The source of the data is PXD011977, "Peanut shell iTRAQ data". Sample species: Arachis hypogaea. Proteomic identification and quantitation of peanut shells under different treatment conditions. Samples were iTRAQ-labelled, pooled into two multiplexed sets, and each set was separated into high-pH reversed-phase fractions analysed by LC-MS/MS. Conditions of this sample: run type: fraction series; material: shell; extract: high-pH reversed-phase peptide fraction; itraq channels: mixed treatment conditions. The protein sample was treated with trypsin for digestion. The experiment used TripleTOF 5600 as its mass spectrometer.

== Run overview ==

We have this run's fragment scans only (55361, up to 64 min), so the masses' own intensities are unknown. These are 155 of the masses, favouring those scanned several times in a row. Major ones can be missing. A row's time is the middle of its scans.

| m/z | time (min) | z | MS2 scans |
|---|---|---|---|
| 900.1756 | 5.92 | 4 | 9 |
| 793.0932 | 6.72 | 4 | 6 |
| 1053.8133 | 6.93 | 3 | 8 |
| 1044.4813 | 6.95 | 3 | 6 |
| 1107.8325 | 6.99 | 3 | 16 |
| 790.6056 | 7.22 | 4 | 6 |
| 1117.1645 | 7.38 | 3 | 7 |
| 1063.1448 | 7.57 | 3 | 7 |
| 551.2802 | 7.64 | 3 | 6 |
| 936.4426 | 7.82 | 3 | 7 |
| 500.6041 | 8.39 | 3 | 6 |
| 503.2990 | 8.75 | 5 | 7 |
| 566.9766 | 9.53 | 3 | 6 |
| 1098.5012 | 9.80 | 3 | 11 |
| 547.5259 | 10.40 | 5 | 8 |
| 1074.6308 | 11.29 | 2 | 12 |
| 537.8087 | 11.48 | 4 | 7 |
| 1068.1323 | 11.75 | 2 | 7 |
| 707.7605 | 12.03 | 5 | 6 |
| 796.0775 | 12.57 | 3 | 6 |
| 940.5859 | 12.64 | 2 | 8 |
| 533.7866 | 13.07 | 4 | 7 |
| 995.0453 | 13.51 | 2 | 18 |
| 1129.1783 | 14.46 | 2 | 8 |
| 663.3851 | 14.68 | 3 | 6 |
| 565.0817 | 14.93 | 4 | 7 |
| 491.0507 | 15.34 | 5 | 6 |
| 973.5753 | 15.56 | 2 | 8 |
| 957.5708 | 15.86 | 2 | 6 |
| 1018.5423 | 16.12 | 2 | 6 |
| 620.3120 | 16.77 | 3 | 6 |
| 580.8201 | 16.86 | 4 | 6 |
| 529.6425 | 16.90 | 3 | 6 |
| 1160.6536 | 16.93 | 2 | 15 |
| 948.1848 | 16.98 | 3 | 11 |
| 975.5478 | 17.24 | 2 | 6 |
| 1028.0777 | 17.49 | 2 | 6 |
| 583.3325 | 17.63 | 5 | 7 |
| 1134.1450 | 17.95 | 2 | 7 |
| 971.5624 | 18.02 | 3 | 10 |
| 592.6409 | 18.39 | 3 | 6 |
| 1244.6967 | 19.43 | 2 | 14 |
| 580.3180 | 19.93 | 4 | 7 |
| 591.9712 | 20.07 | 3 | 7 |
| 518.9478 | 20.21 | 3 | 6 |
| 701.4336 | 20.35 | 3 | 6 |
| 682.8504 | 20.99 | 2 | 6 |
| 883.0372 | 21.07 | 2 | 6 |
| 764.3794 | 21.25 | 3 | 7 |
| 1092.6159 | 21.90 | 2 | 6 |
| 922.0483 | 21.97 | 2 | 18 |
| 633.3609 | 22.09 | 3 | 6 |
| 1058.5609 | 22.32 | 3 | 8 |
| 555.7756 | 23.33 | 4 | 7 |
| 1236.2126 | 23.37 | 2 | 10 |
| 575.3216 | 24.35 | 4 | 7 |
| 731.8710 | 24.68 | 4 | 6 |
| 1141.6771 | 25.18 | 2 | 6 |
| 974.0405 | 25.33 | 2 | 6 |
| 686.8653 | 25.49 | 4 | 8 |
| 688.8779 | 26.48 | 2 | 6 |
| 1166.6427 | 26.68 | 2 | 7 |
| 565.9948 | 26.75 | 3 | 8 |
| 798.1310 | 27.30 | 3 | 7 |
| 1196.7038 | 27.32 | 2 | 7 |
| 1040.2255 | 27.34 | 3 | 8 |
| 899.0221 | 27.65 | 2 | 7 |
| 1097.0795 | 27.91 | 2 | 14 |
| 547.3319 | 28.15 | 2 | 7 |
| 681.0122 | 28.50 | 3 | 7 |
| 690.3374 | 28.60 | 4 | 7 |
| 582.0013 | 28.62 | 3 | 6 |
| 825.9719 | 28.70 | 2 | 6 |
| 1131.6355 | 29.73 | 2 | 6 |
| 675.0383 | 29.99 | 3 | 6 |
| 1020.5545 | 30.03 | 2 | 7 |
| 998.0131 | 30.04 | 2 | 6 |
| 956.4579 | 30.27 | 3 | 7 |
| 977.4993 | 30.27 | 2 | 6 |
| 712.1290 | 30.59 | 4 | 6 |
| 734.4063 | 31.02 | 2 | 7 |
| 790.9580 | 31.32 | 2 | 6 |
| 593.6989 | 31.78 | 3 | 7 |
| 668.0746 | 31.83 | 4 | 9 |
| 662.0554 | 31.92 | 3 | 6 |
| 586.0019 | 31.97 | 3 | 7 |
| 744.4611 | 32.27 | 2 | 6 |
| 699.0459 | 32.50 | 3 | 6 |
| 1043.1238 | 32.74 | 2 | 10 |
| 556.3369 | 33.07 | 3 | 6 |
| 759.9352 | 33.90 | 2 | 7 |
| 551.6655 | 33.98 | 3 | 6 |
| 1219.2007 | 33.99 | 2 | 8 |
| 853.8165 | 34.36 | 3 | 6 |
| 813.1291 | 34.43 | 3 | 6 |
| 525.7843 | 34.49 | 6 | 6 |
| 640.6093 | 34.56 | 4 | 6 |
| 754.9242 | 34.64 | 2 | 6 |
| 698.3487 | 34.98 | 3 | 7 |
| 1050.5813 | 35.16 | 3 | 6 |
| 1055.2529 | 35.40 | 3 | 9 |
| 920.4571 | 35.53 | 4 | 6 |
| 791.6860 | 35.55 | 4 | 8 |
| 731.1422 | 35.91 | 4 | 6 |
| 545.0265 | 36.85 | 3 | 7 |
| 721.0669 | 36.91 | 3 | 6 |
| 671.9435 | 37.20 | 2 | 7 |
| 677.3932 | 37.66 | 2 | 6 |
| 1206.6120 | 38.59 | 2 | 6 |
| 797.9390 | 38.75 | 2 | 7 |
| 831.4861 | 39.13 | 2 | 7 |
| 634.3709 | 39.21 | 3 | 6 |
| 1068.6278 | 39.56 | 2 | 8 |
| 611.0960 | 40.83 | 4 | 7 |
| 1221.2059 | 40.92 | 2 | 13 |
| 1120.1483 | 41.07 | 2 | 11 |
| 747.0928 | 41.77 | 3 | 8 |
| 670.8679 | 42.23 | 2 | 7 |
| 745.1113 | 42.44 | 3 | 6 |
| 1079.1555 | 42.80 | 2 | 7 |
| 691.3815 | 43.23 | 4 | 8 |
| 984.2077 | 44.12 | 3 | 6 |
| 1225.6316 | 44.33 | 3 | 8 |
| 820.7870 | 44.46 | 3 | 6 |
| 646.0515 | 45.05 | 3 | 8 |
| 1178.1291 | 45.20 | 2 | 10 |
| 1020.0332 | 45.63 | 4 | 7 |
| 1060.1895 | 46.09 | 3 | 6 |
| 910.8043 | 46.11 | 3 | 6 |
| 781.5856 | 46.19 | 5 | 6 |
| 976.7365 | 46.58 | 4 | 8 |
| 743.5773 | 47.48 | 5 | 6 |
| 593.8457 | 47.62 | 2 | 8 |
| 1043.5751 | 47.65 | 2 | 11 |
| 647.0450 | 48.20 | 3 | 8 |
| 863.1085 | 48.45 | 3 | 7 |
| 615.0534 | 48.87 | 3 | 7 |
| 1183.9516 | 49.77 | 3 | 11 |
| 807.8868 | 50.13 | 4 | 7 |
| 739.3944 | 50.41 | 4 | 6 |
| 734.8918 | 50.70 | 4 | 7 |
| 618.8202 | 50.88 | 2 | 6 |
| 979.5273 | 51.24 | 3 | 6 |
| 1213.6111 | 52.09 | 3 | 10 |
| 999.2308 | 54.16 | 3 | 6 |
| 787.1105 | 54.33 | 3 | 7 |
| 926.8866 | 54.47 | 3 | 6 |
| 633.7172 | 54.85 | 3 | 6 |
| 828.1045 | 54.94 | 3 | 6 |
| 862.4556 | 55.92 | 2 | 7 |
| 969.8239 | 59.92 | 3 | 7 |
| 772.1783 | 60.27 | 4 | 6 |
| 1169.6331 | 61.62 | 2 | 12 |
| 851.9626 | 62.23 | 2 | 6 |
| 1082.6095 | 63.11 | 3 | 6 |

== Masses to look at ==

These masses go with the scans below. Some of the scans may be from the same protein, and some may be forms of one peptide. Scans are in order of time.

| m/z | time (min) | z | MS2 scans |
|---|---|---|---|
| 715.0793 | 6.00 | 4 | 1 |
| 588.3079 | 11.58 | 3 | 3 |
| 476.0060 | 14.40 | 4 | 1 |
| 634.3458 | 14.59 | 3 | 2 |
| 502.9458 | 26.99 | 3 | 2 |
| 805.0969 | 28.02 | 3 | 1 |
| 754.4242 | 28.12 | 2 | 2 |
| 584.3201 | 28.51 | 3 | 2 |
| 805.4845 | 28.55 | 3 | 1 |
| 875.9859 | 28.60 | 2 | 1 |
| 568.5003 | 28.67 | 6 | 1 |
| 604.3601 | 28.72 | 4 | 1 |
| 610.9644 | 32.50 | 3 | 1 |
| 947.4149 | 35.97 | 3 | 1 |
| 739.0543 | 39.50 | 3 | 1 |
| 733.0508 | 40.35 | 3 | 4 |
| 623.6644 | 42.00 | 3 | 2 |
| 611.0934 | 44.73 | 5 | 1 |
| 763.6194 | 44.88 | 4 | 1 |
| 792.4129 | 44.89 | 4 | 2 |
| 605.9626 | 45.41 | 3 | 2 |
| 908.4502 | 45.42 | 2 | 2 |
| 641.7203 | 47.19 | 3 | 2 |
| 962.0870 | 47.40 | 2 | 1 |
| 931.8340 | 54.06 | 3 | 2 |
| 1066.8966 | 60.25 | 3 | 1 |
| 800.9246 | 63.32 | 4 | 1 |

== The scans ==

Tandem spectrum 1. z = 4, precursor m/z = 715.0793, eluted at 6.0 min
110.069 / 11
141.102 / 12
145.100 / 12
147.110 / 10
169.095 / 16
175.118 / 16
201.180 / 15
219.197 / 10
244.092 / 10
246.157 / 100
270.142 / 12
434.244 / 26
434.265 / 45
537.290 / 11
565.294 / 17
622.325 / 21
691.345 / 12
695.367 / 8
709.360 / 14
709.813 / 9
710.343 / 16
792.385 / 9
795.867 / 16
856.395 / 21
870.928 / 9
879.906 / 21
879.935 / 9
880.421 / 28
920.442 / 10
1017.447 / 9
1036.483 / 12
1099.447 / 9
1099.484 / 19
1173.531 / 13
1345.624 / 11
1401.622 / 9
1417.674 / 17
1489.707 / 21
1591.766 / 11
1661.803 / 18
Peaks accounted for:
y1: 175.12
y2: 246.16
y14: 1489.71
y15++: 795.87
y16: 1661.80
y17++: 879.94
b1: 434.27
b2: 565.29
b3: 622.33
b4: 709.36
b5: 856.40
b7: 1099.48
y13-NH3: 1401.62
y17-H2O++: 870.93
b4-H2O: 691.35
Peptide candidates: {"(+304.21)-EMGSM(+15.99)QDPATAGASQSNREEVDAR": 0.90}
Protein: RRM domain-containing protein (Ahy_A03g010582, A0A445DMT5)

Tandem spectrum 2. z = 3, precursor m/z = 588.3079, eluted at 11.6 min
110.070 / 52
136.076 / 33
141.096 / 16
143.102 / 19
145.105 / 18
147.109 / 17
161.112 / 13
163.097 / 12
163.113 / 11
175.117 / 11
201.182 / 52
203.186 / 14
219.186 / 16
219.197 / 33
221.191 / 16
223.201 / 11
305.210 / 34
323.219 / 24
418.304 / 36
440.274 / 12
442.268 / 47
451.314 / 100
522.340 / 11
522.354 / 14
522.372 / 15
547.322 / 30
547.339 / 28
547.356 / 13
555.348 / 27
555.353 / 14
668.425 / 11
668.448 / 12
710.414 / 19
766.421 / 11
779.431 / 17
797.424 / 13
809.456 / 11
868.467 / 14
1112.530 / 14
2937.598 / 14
Peaks accounted for:
y1: 451.31
y2: 522.35
y4: 766.42
b1: 418.30
b2: 547.34
b3: 710.41
b4: 797.42
b5: 868.47
b7: 1112.53
b4-H2O: 779.43
immonium Y: 136.08
tag ion: 305.21
Peptide candidates: {"(+304.21)-LEYSAEDEAK(+304.21)": 0.99}
Protein: threonine--tRNA ligase (Ahy_B05g078269, A0A444Z6Q5)

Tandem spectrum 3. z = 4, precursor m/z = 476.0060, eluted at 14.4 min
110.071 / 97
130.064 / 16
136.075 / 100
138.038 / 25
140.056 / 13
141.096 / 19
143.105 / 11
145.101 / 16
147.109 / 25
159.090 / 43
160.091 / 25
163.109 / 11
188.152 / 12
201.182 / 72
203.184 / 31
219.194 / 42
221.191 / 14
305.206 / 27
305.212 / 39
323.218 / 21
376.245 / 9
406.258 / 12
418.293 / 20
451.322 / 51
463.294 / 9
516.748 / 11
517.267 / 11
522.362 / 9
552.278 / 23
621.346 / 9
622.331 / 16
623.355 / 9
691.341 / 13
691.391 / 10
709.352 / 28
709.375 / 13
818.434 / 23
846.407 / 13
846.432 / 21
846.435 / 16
Peaks accounted for:
y1: 451.32
y2: 522.36
b1: 406.26
b3: 622.33
b4: 709.38
b5: 846.43
b6++: 516.75
b7++: 552.28
a5: 818.43
immonium H: 110.07
immonium Y: 136.08
immonium W: 159.09
tag ion: 305.21
Peptide candidates: {"(+304.21)-TTDSHWALYAK(+304.21)": 0.99}
Protein: Uncharacterized protein (Ahy_B03g062802, A0A444ZVR5)

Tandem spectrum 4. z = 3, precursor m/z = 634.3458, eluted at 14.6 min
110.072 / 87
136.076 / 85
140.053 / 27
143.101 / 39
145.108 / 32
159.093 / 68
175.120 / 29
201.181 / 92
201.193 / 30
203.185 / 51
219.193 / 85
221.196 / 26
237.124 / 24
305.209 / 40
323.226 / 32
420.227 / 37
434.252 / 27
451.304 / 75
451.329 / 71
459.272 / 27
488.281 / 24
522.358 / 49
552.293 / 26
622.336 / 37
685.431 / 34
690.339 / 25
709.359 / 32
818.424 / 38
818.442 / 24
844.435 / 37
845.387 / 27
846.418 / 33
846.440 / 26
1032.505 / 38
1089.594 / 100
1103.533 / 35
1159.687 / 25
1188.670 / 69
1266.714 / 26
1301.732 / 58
Same neutral mass as scan 3, at another charge and at about the same time. The peaks in common include that scan's b3, b4, b5 and y2.
Peaks accounted for:
y2: 522.36
y3: 685.43
b3: 622.34
b4: 709.36
b5: 846.42
b6: 1032.51
b7: 1103.53
b9++: 690.34
a5: 818.42
immonium H: 110.07
immonium Y: 136.08
immonium W: 159.09
tag ion: 305.21
Peptide candidates: {"(+304.21)-TTDSHWALYAK(+304.21)": 0.98}
Protein: Uncharacterized protein (Ahy_B03g062802, A0A444ZVR5)

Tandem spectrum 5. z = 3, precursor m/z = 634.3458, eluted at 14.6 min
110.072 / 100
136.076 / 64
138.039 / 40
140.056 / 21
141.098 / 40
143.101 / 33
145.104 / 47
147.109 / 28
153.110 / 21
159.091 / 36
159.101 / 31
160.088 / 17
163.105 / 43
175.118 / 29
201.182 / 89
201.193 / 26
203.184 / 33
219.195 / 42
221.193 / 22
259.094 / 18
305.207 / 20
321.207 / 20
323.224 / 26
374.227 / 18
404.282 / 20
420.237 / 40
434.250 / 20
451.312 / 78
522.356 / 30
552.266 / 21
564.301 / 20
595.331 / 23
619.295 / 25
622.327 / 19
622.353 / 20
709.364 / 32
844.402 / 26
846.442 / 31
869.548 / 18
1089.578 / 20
Same precursor as scan 4 and at about the same time. Shared peaks include that scan's b3, b4 and y2.
Peaks accounted for:
y1: 451.31
y2: 522.36
y5: 869.55
b3: 622.33
b4: 709.36
b5: 846.44
b7++: 552.27
immonium H: 110.07
immonium Y: 136.08
immonium W: 159.09
Peptide candidates: {"(+304.21)-TTDSHWALYAK(+304.21)": 0.98}
Protein: Uncharacterized protein (Ahy_B03g062802, A0A444ZVR5)

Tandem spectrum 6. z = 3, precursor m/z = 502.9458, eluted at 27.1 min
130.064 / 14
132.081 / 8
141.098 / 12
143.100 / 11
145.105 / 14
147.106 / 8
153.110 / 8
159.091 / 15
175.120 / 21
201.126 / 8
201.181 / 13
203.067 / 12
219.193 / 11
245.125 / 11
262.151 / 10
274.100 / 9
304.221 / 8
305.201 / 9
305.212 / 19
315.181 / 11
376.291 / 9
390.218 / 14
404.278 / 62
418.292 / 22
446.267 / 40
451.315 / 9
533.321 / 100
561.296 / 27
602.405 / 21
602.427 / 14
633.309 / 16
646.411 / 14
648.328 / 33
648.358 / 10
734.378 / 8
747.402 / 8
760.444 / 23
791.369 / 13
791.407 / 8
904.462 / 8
Peaks accounted for:
y1: 175.12
y2: 262.15
y4: 446.27
y5: 561.30
y6: 648.33
y7: 747.40
b1: 418.29
b2: 533.32
b3: 646.41
b4: 760.44
y2-NH3: 245.13
internal SD: 203.07
internal SDA: 274.10
tag ion: 305.21
Peptide candidates: {"(+304.21)-IDINVSDALSR": 0.99}
Protein: threonine--tRNA ligase (Ahy_B05g078269, A0A444Z6Q5)

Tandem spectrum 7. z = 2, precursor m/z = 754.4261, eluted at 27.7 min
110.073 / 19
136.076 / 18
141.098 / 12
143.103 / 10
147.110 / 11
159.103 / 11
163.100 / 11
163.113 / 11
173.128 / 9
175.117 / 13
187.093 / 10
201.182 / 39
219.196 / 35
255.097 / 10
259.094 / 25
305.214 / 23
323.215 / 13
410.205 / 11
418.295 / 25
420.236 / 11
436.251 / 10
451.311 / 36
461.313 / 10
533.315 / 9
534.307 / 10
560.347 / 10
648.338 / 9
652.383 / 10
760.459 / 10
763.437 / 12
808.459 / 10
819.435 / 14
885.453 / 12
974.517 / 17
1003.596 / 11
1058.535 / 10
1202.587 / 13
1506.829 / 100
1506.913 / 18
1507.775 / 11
Peaks accounted for:
y1: 175.12
y6: 648.34
y9: 974.52
b1: 418.30
b2: 533.32
b4: 760.46
p: 1506.83
Peptide candidates: {"(+304.21)-IDINVSDALSR at M+1": 0.70, "something unlisted": 0.30}
Protein: threonine--tRNA ligase (Ahy_B05g078269, A0A444Z6Q5), if the peptide is right

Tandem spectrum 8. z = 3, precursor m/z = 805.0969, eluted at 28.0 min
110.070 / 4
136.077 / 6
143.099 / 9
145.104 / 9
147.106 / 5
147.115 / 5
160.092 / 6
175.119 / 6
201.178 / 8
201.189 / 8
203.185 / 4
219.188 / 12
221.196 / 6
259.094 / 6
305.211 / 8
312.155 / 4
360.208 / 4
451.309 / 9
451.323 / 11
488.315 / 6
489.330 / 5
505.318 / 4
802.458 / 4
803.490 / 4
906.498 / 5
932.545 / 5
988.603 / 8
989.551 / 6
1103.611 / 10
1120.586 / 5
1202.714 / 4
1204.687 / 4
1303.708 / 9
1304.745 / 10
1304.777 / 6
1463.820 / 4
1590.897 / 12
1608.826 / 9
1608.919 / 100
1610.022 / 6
Peaks accounted for: -
Peptide candidates: not identified

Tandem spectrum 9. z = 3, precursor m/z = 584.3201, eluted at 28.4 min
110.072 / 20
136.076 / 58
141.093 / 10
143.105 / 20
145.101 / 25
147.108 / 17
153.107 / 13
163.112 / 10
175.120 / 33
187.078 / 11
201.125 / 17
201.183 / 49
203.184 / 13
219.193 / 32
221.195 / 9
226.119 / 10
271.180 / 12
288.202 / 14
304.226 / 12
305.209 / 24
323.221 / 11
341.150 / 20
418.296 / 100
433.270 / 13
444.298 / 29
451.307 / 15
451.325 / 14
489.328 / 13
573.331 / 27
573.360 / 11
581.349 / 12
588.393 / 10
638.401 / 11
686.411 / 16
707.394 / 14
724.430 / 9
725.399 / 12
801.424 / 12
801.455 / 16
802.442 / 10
Peaks accounted for:
y1: 175.12
y2: 288.20
y4: 444.30
y5: 573.33
y6: 686.41
y7: 801.46
b1: 418.30
b2: 581.35
b4: 725.40
y2-NH3: 271.18
b4-H2O: 707.39
internal PQ: 226.12
immonium Y: 136.08
tag ion: 305.21
Peptide candidates: {"(+304.21)-LYGSPQDIEGVIR": 0.99}
Protein: Uncharacterized protein (Ahy_B03g062802, A0A444ZVR5)

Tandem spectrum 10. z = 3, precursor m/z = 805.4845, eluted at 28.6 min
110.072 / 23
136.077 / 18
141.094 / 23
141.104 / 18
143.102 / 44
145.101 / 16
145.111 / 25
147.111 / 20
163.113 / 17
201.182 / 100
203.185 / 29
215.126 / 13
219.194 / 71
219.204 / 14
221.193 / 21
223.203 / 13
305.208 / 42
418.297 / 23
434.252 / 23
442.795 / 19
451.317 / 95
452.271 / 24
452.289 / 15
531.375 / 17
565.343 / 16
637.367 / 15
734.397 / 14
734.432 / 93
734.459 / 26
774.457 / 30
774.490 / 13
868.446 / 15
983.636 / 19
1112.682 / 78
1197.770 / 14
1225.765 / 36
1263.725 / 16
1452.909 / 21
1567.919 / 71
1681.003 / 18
Peaks accounted for:
y1: 451.32
y3: 637.37
y4: 734.43
b1: 452.29
b2++: 442.80
b3: 983.64
b4: 1112.68
b5: 1225.77
b7: 1452.91
b8: 1567.92
b9: 1681.00
a5: 1197.77
Peptide candidates: {"(+304.21)-FK(+304.21)VEIINDLPADK(+304.21)": 0.99}
Protein: threonine--tRNA ligase (Ahy_B05g078269, A0A444Z6Q5)

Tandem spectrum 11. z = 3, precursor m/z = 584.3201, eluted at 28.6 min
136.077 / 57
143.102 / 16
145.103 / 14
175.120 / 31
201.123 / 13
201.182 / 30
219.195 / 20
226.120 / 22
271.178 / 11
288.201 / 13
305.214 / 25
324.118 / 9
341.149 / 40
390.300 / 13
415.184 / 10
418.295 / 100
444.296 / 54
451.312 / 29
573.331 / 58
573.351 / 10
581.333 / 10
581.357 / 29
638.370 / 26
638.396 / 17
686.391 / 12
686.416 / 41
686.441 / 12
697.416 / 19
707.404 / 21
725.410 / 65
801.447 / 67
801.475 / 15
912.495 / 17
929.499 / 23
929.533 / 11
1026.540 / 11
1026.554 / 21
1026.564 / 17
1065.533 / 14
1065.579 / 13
Same precursor as scan 9 and at about the same time. Recurring here: scan 9's b2, b4, y1, y2, y4, y5, y6 and y7.
Peaks accounted for:
y1: 175.12
y2: 288.20
y4: 444.30
y5: 573.33
y6: 686.42
y7: 801.45
y8: 929.50
y9: 1026.55
b1: 418.30
b2: 581.36
b4: 725.41
y2-NH3: 271.18
b4-H2O: 707.40
a1: 390.30
a4: 697.42
internal DIEG: 415.18
immonium Y: 136.08
Peptide candidates: {"(+304.21)-LYGSPQDIEGVIR": 0.99}
Protein: Uncharacterized protein (Ahy_B03g062802, A0A444ZVR5)

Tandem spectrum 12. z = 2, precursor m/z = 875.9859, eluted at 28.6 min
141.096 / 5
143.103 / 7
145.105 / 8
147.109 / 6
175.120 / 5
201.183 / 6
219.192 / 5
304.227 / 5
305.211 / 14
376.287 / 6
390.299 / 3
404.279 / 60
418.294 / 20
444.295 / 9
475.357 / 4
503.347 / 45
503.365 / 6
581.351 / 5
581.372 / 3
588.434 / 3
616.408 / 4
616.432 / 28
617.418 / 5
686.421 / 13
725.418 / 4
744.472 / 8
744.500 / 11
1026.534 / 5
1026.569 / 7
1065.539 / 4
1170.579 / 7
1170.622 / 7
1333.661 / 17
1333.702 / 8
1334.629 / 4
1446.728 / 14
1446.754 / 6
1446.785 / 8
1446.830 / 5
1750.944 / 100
The same neutral mass as scan 9, in a different charge state and at about the same time. Recurring here: scan 9's b1, b2, y1, y4 and y6.
Peaks accounted for:
y1: 175.12
y4: 444.30
y6: 686.42
y9: 1026.57
y11: 1170.62
y12: 1333.66
b1: 418.29
b2: 581.35
b4: 725.42
b7: 1065.54
b11-NH3: 1446.75
a1: 390.30
tag ion: 305.21
Peptide candidates: {"(+304.21)-LYGSPQDIEGVIR": 0.99}
Protein: Uncharacterized protein (Ahy_B03g062802, A0A444ZVR5)

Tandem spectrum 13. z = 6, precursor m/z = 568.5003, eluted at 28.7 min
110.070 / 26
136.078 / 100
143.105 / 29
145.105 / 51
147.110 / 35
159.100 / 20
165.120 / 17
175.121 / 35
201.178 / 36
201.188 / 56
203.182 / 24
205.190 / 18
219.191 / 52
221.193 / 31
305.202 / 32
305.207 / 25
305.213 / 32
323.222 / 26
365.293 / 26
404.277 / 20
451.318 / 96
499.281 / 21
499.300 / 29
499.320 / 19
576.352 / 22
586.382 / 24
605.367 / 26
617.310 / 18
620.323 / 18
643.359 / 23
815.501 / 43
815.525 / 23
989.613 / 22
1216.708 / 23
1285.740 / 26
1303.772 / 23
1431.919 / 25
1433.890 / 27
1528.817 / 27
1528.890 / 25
Peaks accounted for:
y1: 175.12
y7: 815.53
y10: 1431.92
b3: 989.61
b6: 1303.77
b8: 1528.89
immonium Y: 136.08
Peptide candidates: {"(+304.21)-K(+304.21)HDLNSPQILGYPSK(+304.21)PIGLFIR": 0.90}
Protein: Uncharacterized protein (Ahy_B03g062802, A0A444ZVR5)

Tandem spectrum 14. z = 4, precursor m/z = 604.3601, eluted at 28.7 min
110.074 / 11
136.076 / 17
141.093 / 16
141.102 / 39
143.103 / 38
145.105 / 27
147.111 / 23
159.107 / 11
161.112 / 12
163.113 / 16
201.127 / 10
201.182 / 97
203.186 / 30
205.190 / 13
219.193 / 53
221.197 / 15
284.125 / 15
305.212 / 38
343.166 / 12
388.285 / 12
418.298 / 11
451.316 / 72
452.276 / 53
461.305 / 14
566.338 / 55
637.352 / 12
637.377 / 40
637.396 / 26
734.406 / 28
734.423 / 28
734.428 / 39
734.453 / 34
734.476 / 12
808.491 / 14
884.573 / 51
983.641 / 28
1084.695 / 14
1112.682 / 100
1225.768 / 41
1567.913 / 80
Same neutral mass as scan 10, in a different charge state and at about the same time. Recurring here: scan 10's b3, b4, b5, b8, y1, y3 and y4.
Peaks accounted for:
y1: 451.32
y2: 566.34
y3: 637.38
y4: 734.43
b1: 452.28
b2: 884.57
b3: 983.64
b4: 1112.68
b5: 1225.77
b8: 1567.91
a4: 1084.70
tag ion: 305.21
Peptide candidates: {"(+304.21)-FK(+304.21)VEIINDLPADK(+304.21)": 0.99}
Protein: threonine--tRNA ligase (Ahy_B05g078269, A0A444Z6Q5)

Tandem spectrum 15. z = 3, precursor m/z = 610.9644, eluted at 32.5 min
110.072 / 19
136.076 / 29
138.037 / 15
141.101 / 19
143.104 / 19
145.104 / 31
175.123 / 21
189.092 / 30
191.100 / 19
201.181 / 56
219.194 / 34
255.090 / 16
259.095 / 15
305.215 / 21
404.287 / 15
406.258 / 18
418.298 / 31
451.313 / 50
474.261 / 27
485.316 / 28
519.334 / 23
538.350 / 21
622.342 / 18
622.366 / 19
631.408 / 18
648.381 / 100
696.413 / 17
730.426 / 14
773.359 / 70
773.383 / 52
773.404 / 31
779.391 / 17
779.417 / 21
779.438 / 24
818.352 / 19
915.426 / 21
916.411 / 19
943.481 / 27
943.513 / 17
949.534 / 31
Peaks accounted for:
y4: 474.26
y7: 818.35
y8: 915.43
b1: 418.30
b3: 622.34
b6-CH4SO: 949.53
Peptide candidates: {"(+304.21)-LM(+15.99)GFFPNDDEVAR": 0.90}
Protein: NADH-ubiquinone oxidoreductase 21kDa subunit N-terminal domain-containing protein (Ahy_B04g069612, A0A444ZD95)

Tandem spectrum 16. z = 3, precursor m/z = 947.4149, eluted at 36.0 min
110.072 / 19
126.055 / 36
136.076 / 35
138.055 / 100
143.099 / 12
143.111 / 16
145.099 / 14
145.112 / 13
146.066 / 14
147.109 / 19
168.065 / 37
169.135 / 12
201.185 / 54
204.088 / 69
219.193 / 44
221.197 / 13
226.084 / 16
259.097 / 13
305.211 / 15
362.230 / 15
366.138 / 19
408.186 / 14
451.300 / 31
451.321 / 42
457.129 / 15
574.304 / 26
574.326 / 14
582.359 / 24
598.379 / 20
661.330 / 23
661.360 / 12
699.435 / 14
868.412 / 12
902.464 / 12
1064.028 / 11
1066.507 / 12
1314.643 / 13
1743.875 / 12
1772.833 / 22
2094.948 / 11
Peaks accounted for:
y1: 451.32
y2: 582.36
y13++: 868.41
y16: 2094.95
a1: 146.07
immonium H: 110.07
tag ion: 305.21
Peptide candidates: {"(+42.01)-MENDDVDMLGAEHTEADLDDMK(+304.21)": 0.60, "something unlisted": 0.40}
Protein: RRM domain-containing protein (Ahy_A03g010582, A0A445DMT5), if the peptide is right

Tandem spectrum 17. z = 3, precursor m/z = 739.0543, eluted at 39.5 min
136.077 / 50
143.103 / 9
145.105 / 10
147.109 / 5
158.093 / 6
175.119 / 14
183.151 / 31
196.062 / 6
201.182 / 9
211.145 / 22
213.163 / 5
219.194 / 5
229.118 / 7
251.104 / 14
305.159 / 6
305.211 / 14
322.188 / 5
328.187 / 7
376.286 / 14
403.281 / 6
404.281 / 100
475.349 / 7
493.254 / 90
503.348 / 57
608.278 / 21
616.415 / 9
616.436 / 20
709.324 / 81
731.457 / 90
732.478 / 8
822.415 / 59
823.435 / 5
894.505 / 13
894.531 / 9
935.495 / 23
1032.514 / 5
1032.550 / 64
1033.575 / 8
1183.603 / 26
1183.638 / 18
Peaks accounted for:
y1: 175.12
y2: 322.19
y4: 493.25
y5: 608.28
y6: 709.32
y7: 822.42
y8: 935.50
y9: 1032.55
b1: 404.28
b2: 503.35
b3: 616.44
b4: 731.46
b5: 894.53
b8: 1183.60
y1-NH3: 158.09
y2-NH3: 305.16
a1: 376.29
a2: 475.35
internal PL-CO: 183.15
internal PL: 211.15
internal LD: 229.12
internal YS: 251.10
internal VLD: 328.19
immonium Y: 136.08
tag ion: 305.21
Peptide candidates: {"(+304.21)-VVLDYSSDPLITDGNFR": 0.99}
Protein: Uncharacterized protein (Ahy_B03g062802, A0A444ZVR5)

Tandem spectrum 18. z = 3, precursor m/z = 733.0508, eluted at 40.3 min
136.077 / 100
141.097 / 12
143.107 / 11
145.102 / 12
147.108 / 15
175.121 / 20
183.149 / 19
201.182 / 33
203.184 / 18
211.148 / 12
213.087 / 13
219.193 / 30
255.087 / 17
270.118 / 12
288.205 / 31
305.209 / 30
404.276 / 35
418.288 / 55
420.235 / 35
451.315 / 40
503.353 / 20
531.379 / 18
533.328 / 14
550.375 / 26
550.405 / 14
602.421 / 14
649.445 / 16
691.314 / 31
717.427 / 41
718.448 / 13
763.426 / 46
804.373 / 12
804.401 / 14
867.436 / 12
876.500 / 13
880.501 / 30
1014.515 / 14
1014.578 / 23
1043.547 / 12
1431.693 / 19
Peaks accounted for:
y1: 175.12
y6: 691.31
y7: 804.40
b1: 404.28
b2: 503.35
b5-H2O: 876.50
immonium Y: 136.08
Peptide candidates: {"(+304.21)-VVLDYSSDPLITD(-18.01)GNFR": 0.20, "(+304.21)-VVLDYSSDPLIT(-18.01)DGNFR": 0.15, "something unlisted": 0.65}
Too few site-determining ions to place the modification firmly.
Protein: Uncharacterized protein (Ahy_B03g062802, A0A444ZVR5), if the peptide is right

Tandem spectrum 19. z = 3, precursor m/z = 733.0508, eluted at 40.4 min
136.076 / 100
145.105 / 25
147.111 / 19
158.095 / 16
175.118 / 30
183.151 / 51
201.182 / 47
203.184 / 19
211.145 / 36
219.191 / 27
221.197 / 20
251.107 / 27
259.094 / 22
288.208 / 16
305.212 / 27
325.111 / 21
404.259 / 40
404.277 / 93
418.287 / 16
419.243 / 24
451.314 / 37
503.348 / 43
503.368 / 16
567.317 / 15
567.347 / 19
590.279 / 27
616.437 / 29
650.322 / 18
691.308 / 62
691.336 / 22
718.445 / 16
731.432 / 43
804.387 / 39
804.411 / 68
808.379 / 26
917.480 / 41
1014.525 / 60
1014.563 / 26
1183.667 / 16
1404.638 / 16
Relative to scan 17, this peptide measures about 18.01 Da lighter. Recurring here: that scan's b1, b2, b3 and y1. Moved by the same mass: that scan's y5 to 590.28, y6 to 691.31, y7 to 804.41, y8 to 917.48, y9 to 1014.53.
Peaks accounted for:
y1: 175.12
y5: 590.28
y6: 691.31
y7: 804.41
y8: 917.48
y9: 1014.53
b1: 404.28
b2: 503.35
b3: 616.44
y1-NH3: 158.10
internal PL: 211.15
immonium Y: 136.08
tag ion: 305.21
Peptide candidates: {"(+304.21)-VVLDYSSDPLITD(-18.01)GNFR": 0.50, "(+304.21)-VVLDYSSDPLIT(-18.01)DGNFR": 0.35, "something unlisted": 0.15}
Too few site-determining ions to place the modification firmly.
Protein: Uncharacterized protein (Ahy_B03g062802, A0A444ZVR5)

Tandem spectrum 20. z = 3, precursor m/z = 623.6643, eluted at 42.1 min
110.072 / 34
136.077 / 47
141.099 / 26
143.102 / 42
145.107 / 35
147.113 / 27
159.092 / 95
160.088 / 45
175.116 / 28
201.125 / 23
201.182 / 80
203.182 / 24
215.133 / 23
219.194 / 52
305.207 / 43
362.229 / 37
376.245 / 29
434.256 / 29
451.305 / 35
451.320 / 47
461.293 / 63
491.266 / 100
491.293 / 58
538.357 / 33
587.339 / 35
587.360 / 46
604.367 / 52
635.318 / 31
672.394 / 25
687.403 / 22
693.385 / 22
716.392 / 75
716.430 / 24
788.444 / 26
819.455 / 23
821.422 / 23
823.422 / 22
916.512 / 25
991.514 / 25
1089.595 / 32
Peaks accounted for:
y1: 175.12
y5: 587.36
y6: 716.39
y8: 916.51
b1: 376.25
b3: 604.37
b4-H2O: 687.40
b5-H2O: 788.44
Peptide candidates: {"(+304.21)-ADLTTM(+15.99)SIEGLLER": 0.90}
Protein: threonine--tRNA ligase (Ahy_B05g078269, A0A444Z6Q5)

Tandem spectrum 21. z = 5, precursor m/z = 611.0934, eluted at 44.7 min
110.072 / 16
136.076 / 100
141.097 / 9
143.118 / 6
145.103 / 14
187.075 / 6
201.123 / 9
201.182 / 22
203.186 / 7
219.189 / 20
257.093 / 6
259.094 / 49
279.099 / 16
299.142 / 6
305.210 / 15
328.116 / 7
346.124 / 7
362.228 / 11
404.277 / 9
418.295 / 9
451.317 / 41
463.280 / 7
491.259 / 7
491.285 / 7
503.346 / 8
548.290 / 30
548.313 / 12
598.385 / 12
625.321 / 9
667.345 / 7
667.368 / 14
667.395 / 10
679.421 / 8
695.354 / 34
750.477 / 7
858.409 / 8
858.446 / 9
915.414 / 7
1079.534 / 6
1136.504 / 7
Peaks accounted for:
y1: 451.32
y2: 598.39
y6: 1079.53
y8++: 625.32
b1: 362.23
b2: 491.29
b3: 548.29
b4: 695.35
b5: 858.45
b7: 1136.50
a2: 463.28
a4: 667.37
immonium H: 110.07
immonium Y: 136.08
tag ion: 305.21
Peptide candidates: {"(+304.21)-GEGFYYDAFYGDLGLNDDHFK(+304.21)": 0.99}
Protein: threonine--tRNA ligase (Ahy_B05g078269, A0A444Z6Q5)

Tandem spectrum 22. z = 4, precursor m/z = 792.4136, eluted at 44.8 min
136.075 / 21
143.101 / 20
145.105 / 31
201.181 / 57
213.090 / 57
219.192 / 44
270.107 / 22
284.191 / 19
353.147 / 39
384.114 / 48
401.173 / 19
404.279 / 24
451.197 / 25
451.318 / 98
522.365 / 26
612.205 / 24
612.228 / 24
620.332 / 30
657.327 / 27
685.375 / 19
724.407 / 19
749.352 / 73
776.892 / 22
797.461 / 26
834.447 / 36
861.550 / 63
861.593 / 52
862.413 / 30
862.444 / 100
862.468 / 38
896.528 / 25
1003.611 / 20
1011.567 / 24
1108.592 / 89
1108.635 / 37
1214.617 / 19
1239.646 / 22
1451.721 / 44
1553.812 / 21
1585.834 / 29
Peaks accounted for:
y7: 797.46
y8: 896.53
y9: 1011.57
y10: 1108.59
y11: 1239.65
y11++: 620.33
y13: 1451.72
y14++: 776.89
b4: 749.35
b5: 862.44
a5: 834.45
internal PDG: 270.11
Peptide candidates: {"(+304.21)-GEEEIPDGTVAVLTPDMPDVLSHVSVR": 0.90}
Protein: Uncharacterized protein (Ahy_B03g062802, A0A444ZVR5)

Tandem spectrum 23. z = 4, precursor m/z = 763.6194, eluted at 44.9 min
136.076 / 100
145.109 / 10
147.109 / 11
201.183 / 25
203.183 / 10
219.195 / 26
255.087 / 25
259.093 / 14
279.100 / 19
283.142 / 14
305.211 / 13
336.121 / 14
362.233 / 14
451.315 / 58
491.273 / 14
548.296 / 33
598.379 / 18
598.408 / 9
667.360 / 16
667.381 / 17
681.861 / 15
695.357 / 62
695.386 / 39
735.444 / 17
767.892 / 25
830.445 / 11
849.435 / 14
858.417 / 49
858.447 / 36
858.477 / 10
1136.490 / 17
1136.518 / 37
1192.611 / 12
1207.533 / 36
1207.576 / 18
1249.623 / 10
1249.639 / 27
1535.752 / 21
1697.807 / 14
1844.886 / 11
The same neutral mass as scan 21, in a different charge state and at about the same time. Recurring here: that scan's b1, b2, b3, b4, b7, y1 and y2.
Peaks accounted for:
y1: 451.32
y2: 598.38
y3: 735.44
y7: 1192.61
y8: 1249.64
y9++: 681.86
y11++: 767.89
y12: 1697.81
y12++: 849.44
y13: 1844.89
b1: 362.23
b2: 491.27
b3: 548.30
b4: 695.36
b5: 858.42
b7: 1136.52
b8: 1207.58
immonium Y: 136.08
tag ion: 305.21
Peptide candidates: {"(+304.21)-GEGFYYDAFYGDLGLNDDHFK(+304.21)": 0.99}
Protein: threonine--tRNA ligase (Ahy_B05g078269, A0A444Z6Q5)

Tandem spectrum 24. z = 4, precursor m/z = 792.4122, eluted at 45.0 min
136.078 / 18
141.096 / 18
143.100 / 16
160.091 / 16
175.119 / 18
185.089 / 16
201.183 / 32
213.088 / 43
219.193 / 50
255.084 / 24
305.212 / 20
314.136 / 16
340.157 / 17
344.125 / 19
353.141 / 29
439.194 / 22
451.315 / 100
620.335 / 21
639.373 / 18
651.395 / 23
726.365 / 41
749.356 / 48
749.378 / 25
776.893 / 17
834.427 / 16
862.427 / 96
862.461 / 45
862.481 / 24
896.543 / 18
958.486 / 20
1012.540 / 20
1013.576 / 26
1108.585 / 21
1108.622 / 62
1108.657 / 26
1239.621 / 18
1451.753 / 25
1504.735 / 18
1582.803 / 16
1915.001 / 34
The same precursor as scan 22 and at about the same time. Shared peaks include scan 22's b4, b5, y8, y11++ and y14++.
Peaks accounted for:
y1: 175.12
y8: 896.54
y10: 1108.62
y11++: 620.34
y13: 1451.75
y13++: 726.37
y14++: 776.89
b4: 749.36
b5: 862.46
internal TPD: 314.14
Peptide candidates: {"(+304.21)-GEEEIPDGTVAVLTPDMPDVLSHVSVR": 0.90}
Protein: Uncharacterized protein (Ahy_B03g062802, A0A444ZVR5)

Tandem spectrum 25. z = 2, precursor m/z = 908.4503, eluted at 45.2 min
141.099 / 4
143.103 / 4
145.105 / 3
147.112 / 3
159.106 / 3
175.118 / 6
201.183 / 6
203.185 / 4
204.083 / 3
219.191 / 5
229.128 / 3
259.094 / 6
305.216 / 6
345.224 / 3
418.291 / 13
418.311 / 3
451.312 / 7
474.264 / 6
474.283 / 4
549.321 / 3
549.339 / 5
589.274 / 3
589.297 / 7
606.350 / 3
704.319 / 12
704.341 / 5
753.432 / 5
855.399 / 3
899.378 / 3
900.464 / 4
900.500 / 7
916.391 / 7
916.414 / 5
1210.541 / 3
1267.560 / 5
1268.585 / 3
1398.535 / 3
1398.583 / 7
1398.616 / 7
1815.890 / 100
Peaks accounted for:
y1: 175.12
y3: 345.22
y4: 474.26
y5: 589.30
y6: 704.32
y8: 916.39
y10: 1210.54
y11: 1267.56
y12: 1398.58
b1: 418.29
b2: 549.34
b3: 606.35
b4: 753.43
b5: 900.50
y2-NH3: 229.13
y8-NH3: 899.38
p: 1815.89
Peptide candidates: {"(+304.21)-LMGFFPN(+0.98)DDEVAR": 0.98}
Protein: NADH-ubiquinone oxidoreductase 21kDa subunit N-terminal domain-containing protein (Ahy_B04g069612, A0A444ZD95)

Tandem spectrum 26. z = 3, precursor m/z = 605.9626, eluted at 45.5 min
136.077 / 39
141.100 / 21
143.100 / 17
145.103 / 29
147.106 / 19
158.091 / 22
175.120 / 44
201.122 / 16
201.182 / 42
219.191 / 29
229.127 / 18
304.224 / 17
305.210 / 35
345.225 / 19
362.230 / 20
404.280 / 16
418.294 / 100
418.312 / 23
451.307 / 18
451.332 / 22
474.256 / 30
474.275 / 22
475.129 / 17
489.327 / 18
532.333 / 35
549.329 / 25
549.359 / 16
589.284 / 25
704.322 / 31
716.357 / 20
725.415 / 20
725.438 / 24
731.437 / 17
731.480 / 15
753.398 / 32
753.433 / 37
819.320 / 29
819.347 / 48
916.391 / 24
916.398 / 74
Same neutral mass as scan 25, in a different charge state and at about the same time. Shared peaks include scan 25's b2, b4, y1, y3, y4, y5, y6 and y8.
Peaks accounted for:
y1: 175.12
y3: 345.23
y4: 474.28
y5: 589.28
y6: 704.32
y7: 819.35
y8: 916.40
b1: 418.29
b2: 549.33
b4: 753.43
y1-NH3: 158.09
y2-NH3: 229.13
a4: 725.44
internal N(+0.98)DDE: 475.13
Peptide candidates: {"(+304.21)-LMGFFPN(+0.98)DDEVAR": 0.99}
Protein: NADH-ubiquinone oxidoreductase 21kDa subunit N-terminal domain-containing protein (Ahy_B04g069612, A0A444ZD95)

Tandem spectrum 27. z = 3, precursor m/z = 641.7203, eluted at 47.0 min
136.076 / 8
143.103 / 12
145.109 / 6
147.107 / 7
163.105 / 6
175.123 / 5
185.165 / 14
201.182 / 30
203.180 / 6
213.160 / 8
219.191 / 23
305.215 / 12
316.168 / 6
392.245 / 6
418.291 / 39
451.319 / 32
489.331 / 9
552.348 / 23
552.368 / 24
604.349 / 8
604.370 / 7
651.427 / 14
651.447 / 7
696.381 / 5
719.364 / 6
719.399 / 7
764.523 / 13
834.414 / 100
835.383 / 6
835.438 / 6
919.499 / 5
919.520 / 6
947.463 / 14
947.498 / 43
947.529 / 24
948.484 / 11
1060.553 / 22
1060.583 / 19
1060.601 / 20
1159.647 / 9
Peaks accounted for:
y1: 451.32
y2: 552.37
y3: 651.43
y4: 764.52
b1: 418.29
b2: 489.33
b3: 604.37
b4: 719.40
b5: 834.41
b6: 947.50
b7: 1060.58
b8: 1159.65
a6: 919.50
internal LV-CO: 185.17
internal LV: 213.16
tag ion: 305.22
Peptide candidates: {"(+304.21)-LADDDLLVLVTK(+304.21)": 0.99}
Protein: Uncharacterized protein (Ahy_B03g062802, A0A444ZVR5)

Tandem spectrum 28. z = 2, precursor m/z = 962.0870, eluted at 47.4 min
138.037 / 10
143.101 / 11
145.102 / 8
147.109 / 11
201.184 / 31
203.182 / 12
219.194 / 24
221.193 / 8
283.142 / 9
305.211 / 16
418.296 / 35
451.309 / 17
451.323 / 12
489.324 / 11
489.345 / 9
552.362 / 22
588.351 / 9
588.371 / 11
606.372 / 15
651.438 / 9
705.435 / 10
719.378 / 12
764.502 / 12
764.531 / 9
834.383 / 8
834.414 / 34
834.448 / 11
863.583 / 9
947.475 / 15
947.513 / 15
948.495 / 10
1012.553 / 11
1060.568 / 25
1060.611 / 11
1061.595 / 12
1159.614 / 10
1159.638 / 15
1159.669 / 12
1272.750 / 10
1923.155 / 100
The same neutral mass as scan 27, at another charge and at about the same time. The peaks in common include scan 27's b5, b6, b7, b8, y1, y2, y3 and y4.
Peaks accounted for:
y1: 451.32
y2: 552.36
y3: 651.44
y4: 764.53
y5: 863.58
b1: 418.30
b2: 489.32
b4: 719.38
b5: 834.41
b6: 947.51
b7: 1060.57
b8: 1159.64
b9: 1272.75
p: 1923.16
tag ion: 305.21
Peptide candidates: {"(+304.21)-LADDDLLVLVTK(+304.21)": 0.99}
Protein: Uncharacterized protein (Ahy_B03g062802, A0A444ZVR5)

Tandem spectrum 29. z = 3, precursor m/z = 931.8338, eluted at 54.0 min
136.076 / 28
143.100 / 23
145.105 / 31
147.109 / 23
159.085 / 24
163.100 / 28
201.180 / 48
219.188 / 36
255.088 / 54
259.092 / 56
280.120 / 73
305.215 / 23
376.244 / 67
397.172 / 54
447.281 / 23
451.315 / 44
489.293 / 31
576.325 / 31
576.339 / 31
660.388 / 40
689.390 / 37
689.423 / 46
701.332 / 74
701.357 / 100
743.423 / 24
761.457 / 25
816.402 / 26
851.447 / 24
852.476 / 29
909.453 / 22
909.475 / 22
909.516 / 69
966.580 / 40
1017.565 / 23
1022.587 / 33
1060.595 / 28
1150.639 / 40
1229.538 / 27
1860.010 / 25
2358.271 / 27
Peaks accounted for:
y6: 701.36
b1: 376.24
b2: 447.28
b3: 576.33
b4: 689.42
b5: 852.48
b6: 909.52
b7: 1022.59
b8: 1150.64
immonium Y: 136.08
Peptide candidates: {"(+304.21)-AAELYGLQILADGIQDDPNN(+0.98)VTR at M+2": 0.40, "(+304.21)-AAELYGLQILADGIQDDPN(+0.98)NVTR at M+2": 0.25, "something unlisted": 0.35}
Protein: Arogenate dehydratase (Ahy_B03g068622, A0A445AAH7), if the peptide is right

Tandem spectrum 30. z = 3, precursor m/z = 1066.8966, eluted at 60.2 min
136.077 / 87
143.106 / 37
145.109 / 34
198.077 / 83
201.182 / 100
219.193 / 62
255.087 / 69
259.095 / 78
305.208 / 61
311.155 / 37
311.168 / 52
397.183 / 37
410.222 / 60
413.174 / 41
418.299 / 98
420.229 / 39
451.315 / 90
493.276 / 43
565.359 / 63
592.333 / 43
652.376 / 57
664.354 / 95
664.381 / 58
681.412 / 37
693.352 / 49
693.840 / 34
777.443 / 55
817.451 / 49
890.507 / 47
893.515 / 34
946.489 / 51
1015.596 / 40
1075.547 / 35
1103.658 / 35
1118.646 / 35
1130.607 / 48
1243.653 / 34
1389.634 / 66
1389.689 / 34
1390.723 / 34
Peaks accounted for:
y9: 946.49
y10: 1075.55
y13: 1389.63
immonium Y: 136.08
Peptide candidates: {"(+304.21)-EAQLAQYNYILVVGEQEAETGQVSVR": 0.60, "(+304.21)-LGMDFADYYK(+304.21)SSSLYQRNK(+304.21)": 0.15, "something unlisted": 0.25}
The fragments do not clearly separate these candidates.
Protein: threonine--tRNA ligase (Ahy_B05g078269, A0A444Z6Q5), if the peptide is right

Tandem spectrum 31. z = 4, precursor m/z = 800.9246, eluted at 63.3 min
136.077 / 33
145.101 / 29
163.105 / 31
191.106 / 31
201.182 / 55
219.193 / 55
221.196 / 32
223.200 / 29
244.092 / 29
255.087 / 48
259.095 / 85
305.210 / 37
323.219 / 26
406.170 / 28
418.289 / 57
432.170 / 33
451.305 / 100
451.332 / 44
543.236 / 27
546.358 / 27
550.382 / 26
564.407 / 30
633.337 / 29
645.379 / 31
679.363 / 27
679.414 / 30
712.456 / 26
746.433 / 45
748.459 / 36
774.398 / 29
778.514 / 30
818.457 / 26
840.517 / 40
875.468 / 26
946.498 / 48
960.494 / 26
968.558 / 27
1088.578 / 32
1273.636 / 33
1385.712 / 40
Peaks accounted for:
y6: 645.38
y8: 875.47
y9: 946.50
b4: 746.43
b9: 1385.71
immonium Y: 136.08
Peptide candidates: {"(+304.21)-EAQLAQYNYILVVGEQEAETGQVSVR at M+2": 0.55, "something unlisted": 0.45}
Protein: threonine--tRNA ligase (Ahy_B05g078269, A0A444Z6Q5), if the peptide is right

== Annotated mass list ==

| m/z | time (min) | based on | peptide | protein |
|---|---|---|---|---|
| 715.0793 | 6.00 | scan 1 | (+304.21)-EMGSM(+15.99)QDPATAGASQSNREEVDAR | RRM domain-containing protein (A0A445DMT5) |
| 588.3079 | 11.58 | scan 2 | (+304.21)-LEYSAEDEAK(+304.21) | threonine--tRNA ligase (A0A444Z6Q5) |
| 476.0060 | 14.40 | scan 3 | (+304.21)-TTDSHWALYAK(+304.21) | Uncharacterized protein (A0A444ZVR5) |
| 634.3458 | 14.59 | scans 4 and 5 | (+304.21)-TTDSHWALYAK(+304.21) | Uncharacterized protein (A0A444ZVR5) |
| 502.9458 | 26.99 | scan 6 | (+304.21)-IDINVSDALSR | threonine--tRNA ligase (A0A444Z6Q5) |
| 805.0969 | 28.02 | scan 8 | no label | - |
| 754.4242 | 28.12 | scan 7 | (+304.21)-IDINVSDALSR at M+1 (uncertain) | threonine--tRNA ligase (A0A444Z6Q5), if the peptide is right |
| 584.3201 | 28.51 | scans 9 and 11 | (+304.21)-LYGSPQDIEGVIR | Uncharacterized protein (A0A444ZVR5) |
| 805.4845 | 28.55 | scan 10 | (+304.21)-FK(+304.21)VEIINDLPADK(+304.21) | threonine--tRNA ligase (A0A444Z6Q5) |
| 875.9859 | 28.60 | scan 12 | (+304.21)-LYGSPQDIEGVIR | Uncharacterized protein (A0A444ZVR5) |
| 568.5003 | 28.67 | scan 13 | (+304.21)-K(+304.21)HDLNSPQILGYPSK(+304.21)PIGLFIR | Uncharacterized protein (A0A444ZVR5) |
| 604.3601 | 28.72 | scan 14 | (+304.21)-FK(+304.21)VEIINDLPADK(+304.21) | threonine--tRNA ligase (A0A444Z6Q5) |
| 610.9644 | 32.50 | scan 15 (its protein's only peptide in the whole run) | (+304.21)-LM(+15.99)GFFPNDDEVAR | NADH-ubiquinone oxidoreductase 21kDa subunit N-terminal domain-containing protein (A0A444ZD95) (rests on one peptide) |
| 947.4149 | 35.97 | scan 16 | (+42.01)-MENDDVDMLGAEHTEADLDDMK(+304.21) (uncertain) | RRM domain-containing protein (A0A445DMT5), if the peptide is right |
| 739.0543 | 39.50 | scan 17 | (+304.21)-VVLDYSSDPLITDGNFR | Uncharacterized protein (A0A444ZVR5) |
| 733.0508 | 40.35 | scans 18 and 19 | (+304.21)-VVLDYSSDPLITD(-18.01)GNFR (site uncertain) | Uncharacterized protein (A0A444ZVR5) |
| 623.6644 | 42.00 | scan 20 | (+304.21)-ADLTTM(+15.99)SIEGLLER | threonine--tRNA ligase (A0A444Z6Q5) |
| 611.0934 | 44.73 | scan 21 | (+304.21)-GEGFYYDAFYGDLGLNDDHFK(+304.21) | threonine--tRNA ligase (A0A444Z6Q5) |
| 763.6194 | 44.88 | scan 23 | (+304.21)-GEGFYYDAFYGDLGLNDDHFK(+304.21) | threonine--tRNA ligase (A0A444Z6Q5) |
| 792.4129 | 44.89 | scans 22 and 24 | (+304.21)-GEEEIPDGTVAVLTPDMPDVLSHVSVR | Uncharacterized protein (A0A444ZVR5) |
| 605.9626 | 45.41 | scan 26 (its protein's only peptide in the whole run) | (+304.21)-LMGFFPN(+0.98)DDEVAR | NADH-ubiquinone oxidoreductase 21kDa subunit N-terminal domain-containing protein (A0A444ZD95) (rests on one peptide) |
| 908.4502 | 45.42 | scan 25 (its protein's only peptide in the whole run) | (+304.21)-LMGFFPN(+0.98)DDEVAR | NADH-ubiquinone oxidoreductase 21kDa subunit N-terminal domain-containing protein (A0A444ZD95) (rests on one peptide) |
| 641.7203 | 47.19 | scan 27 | (+304.21)-LADDDLLVLVTK(+304.21) | Uncharacterized protein (A0A444ZVR5) |
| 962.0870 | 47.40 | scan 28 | (+304.21)-LADDDLLVLVTK(+304.21) | Uncharacterized protein (A0A444ZVR5) |
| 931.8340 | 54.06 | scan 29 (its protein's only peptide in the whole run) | (+304.21)-AAELYGLQILADGIQDDPNN(+0.98)VTR at M+2 (only a guess) | Arogenate dehydratase (A0A445AAH7), if the peptide is right (rests on one peptide) |
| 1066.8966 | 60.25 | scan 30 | (+304.21)-EAQLAQYNYILVVGEQEAETGQVSVR (uncertain) | threonine--tRNA ligase (A0A444Z6Q5), if the peptide is right |
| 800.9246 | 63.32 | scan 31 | (+304.21)-EAQLAQYNYILVVGEQEAETGQVSVR at M+2 (uncertain) | threonine--tRNA ligase (A0A444Z6Q5), if the peptide is right |

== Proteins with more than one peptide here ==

- Scans 2, 6, 10, 14, 20, 21 and 23: 5 peptides of threonine--tRNA ligase (Ahy_B05g078269, A0A444Z6Q5). These scans cover residues 177-197, 232-244, 541-551, 570-579 and 690-703 of its 712 residues. Scans 7, 30 and 31 may belong here too.
- Scans 3, 4, 5, 9, 11, 12, 13, 17, 19, 22, 24, 27 and 28: 6 peptides of Uncharacterized protein (Ahy_B03g062802, A0A444ZVR5). These scans cover residues 441-452, 936-946, 1060-1086, 1366-1387, 1421-1437 and 1454-1466 of its 1479 residues. Scan 18 may belong here too.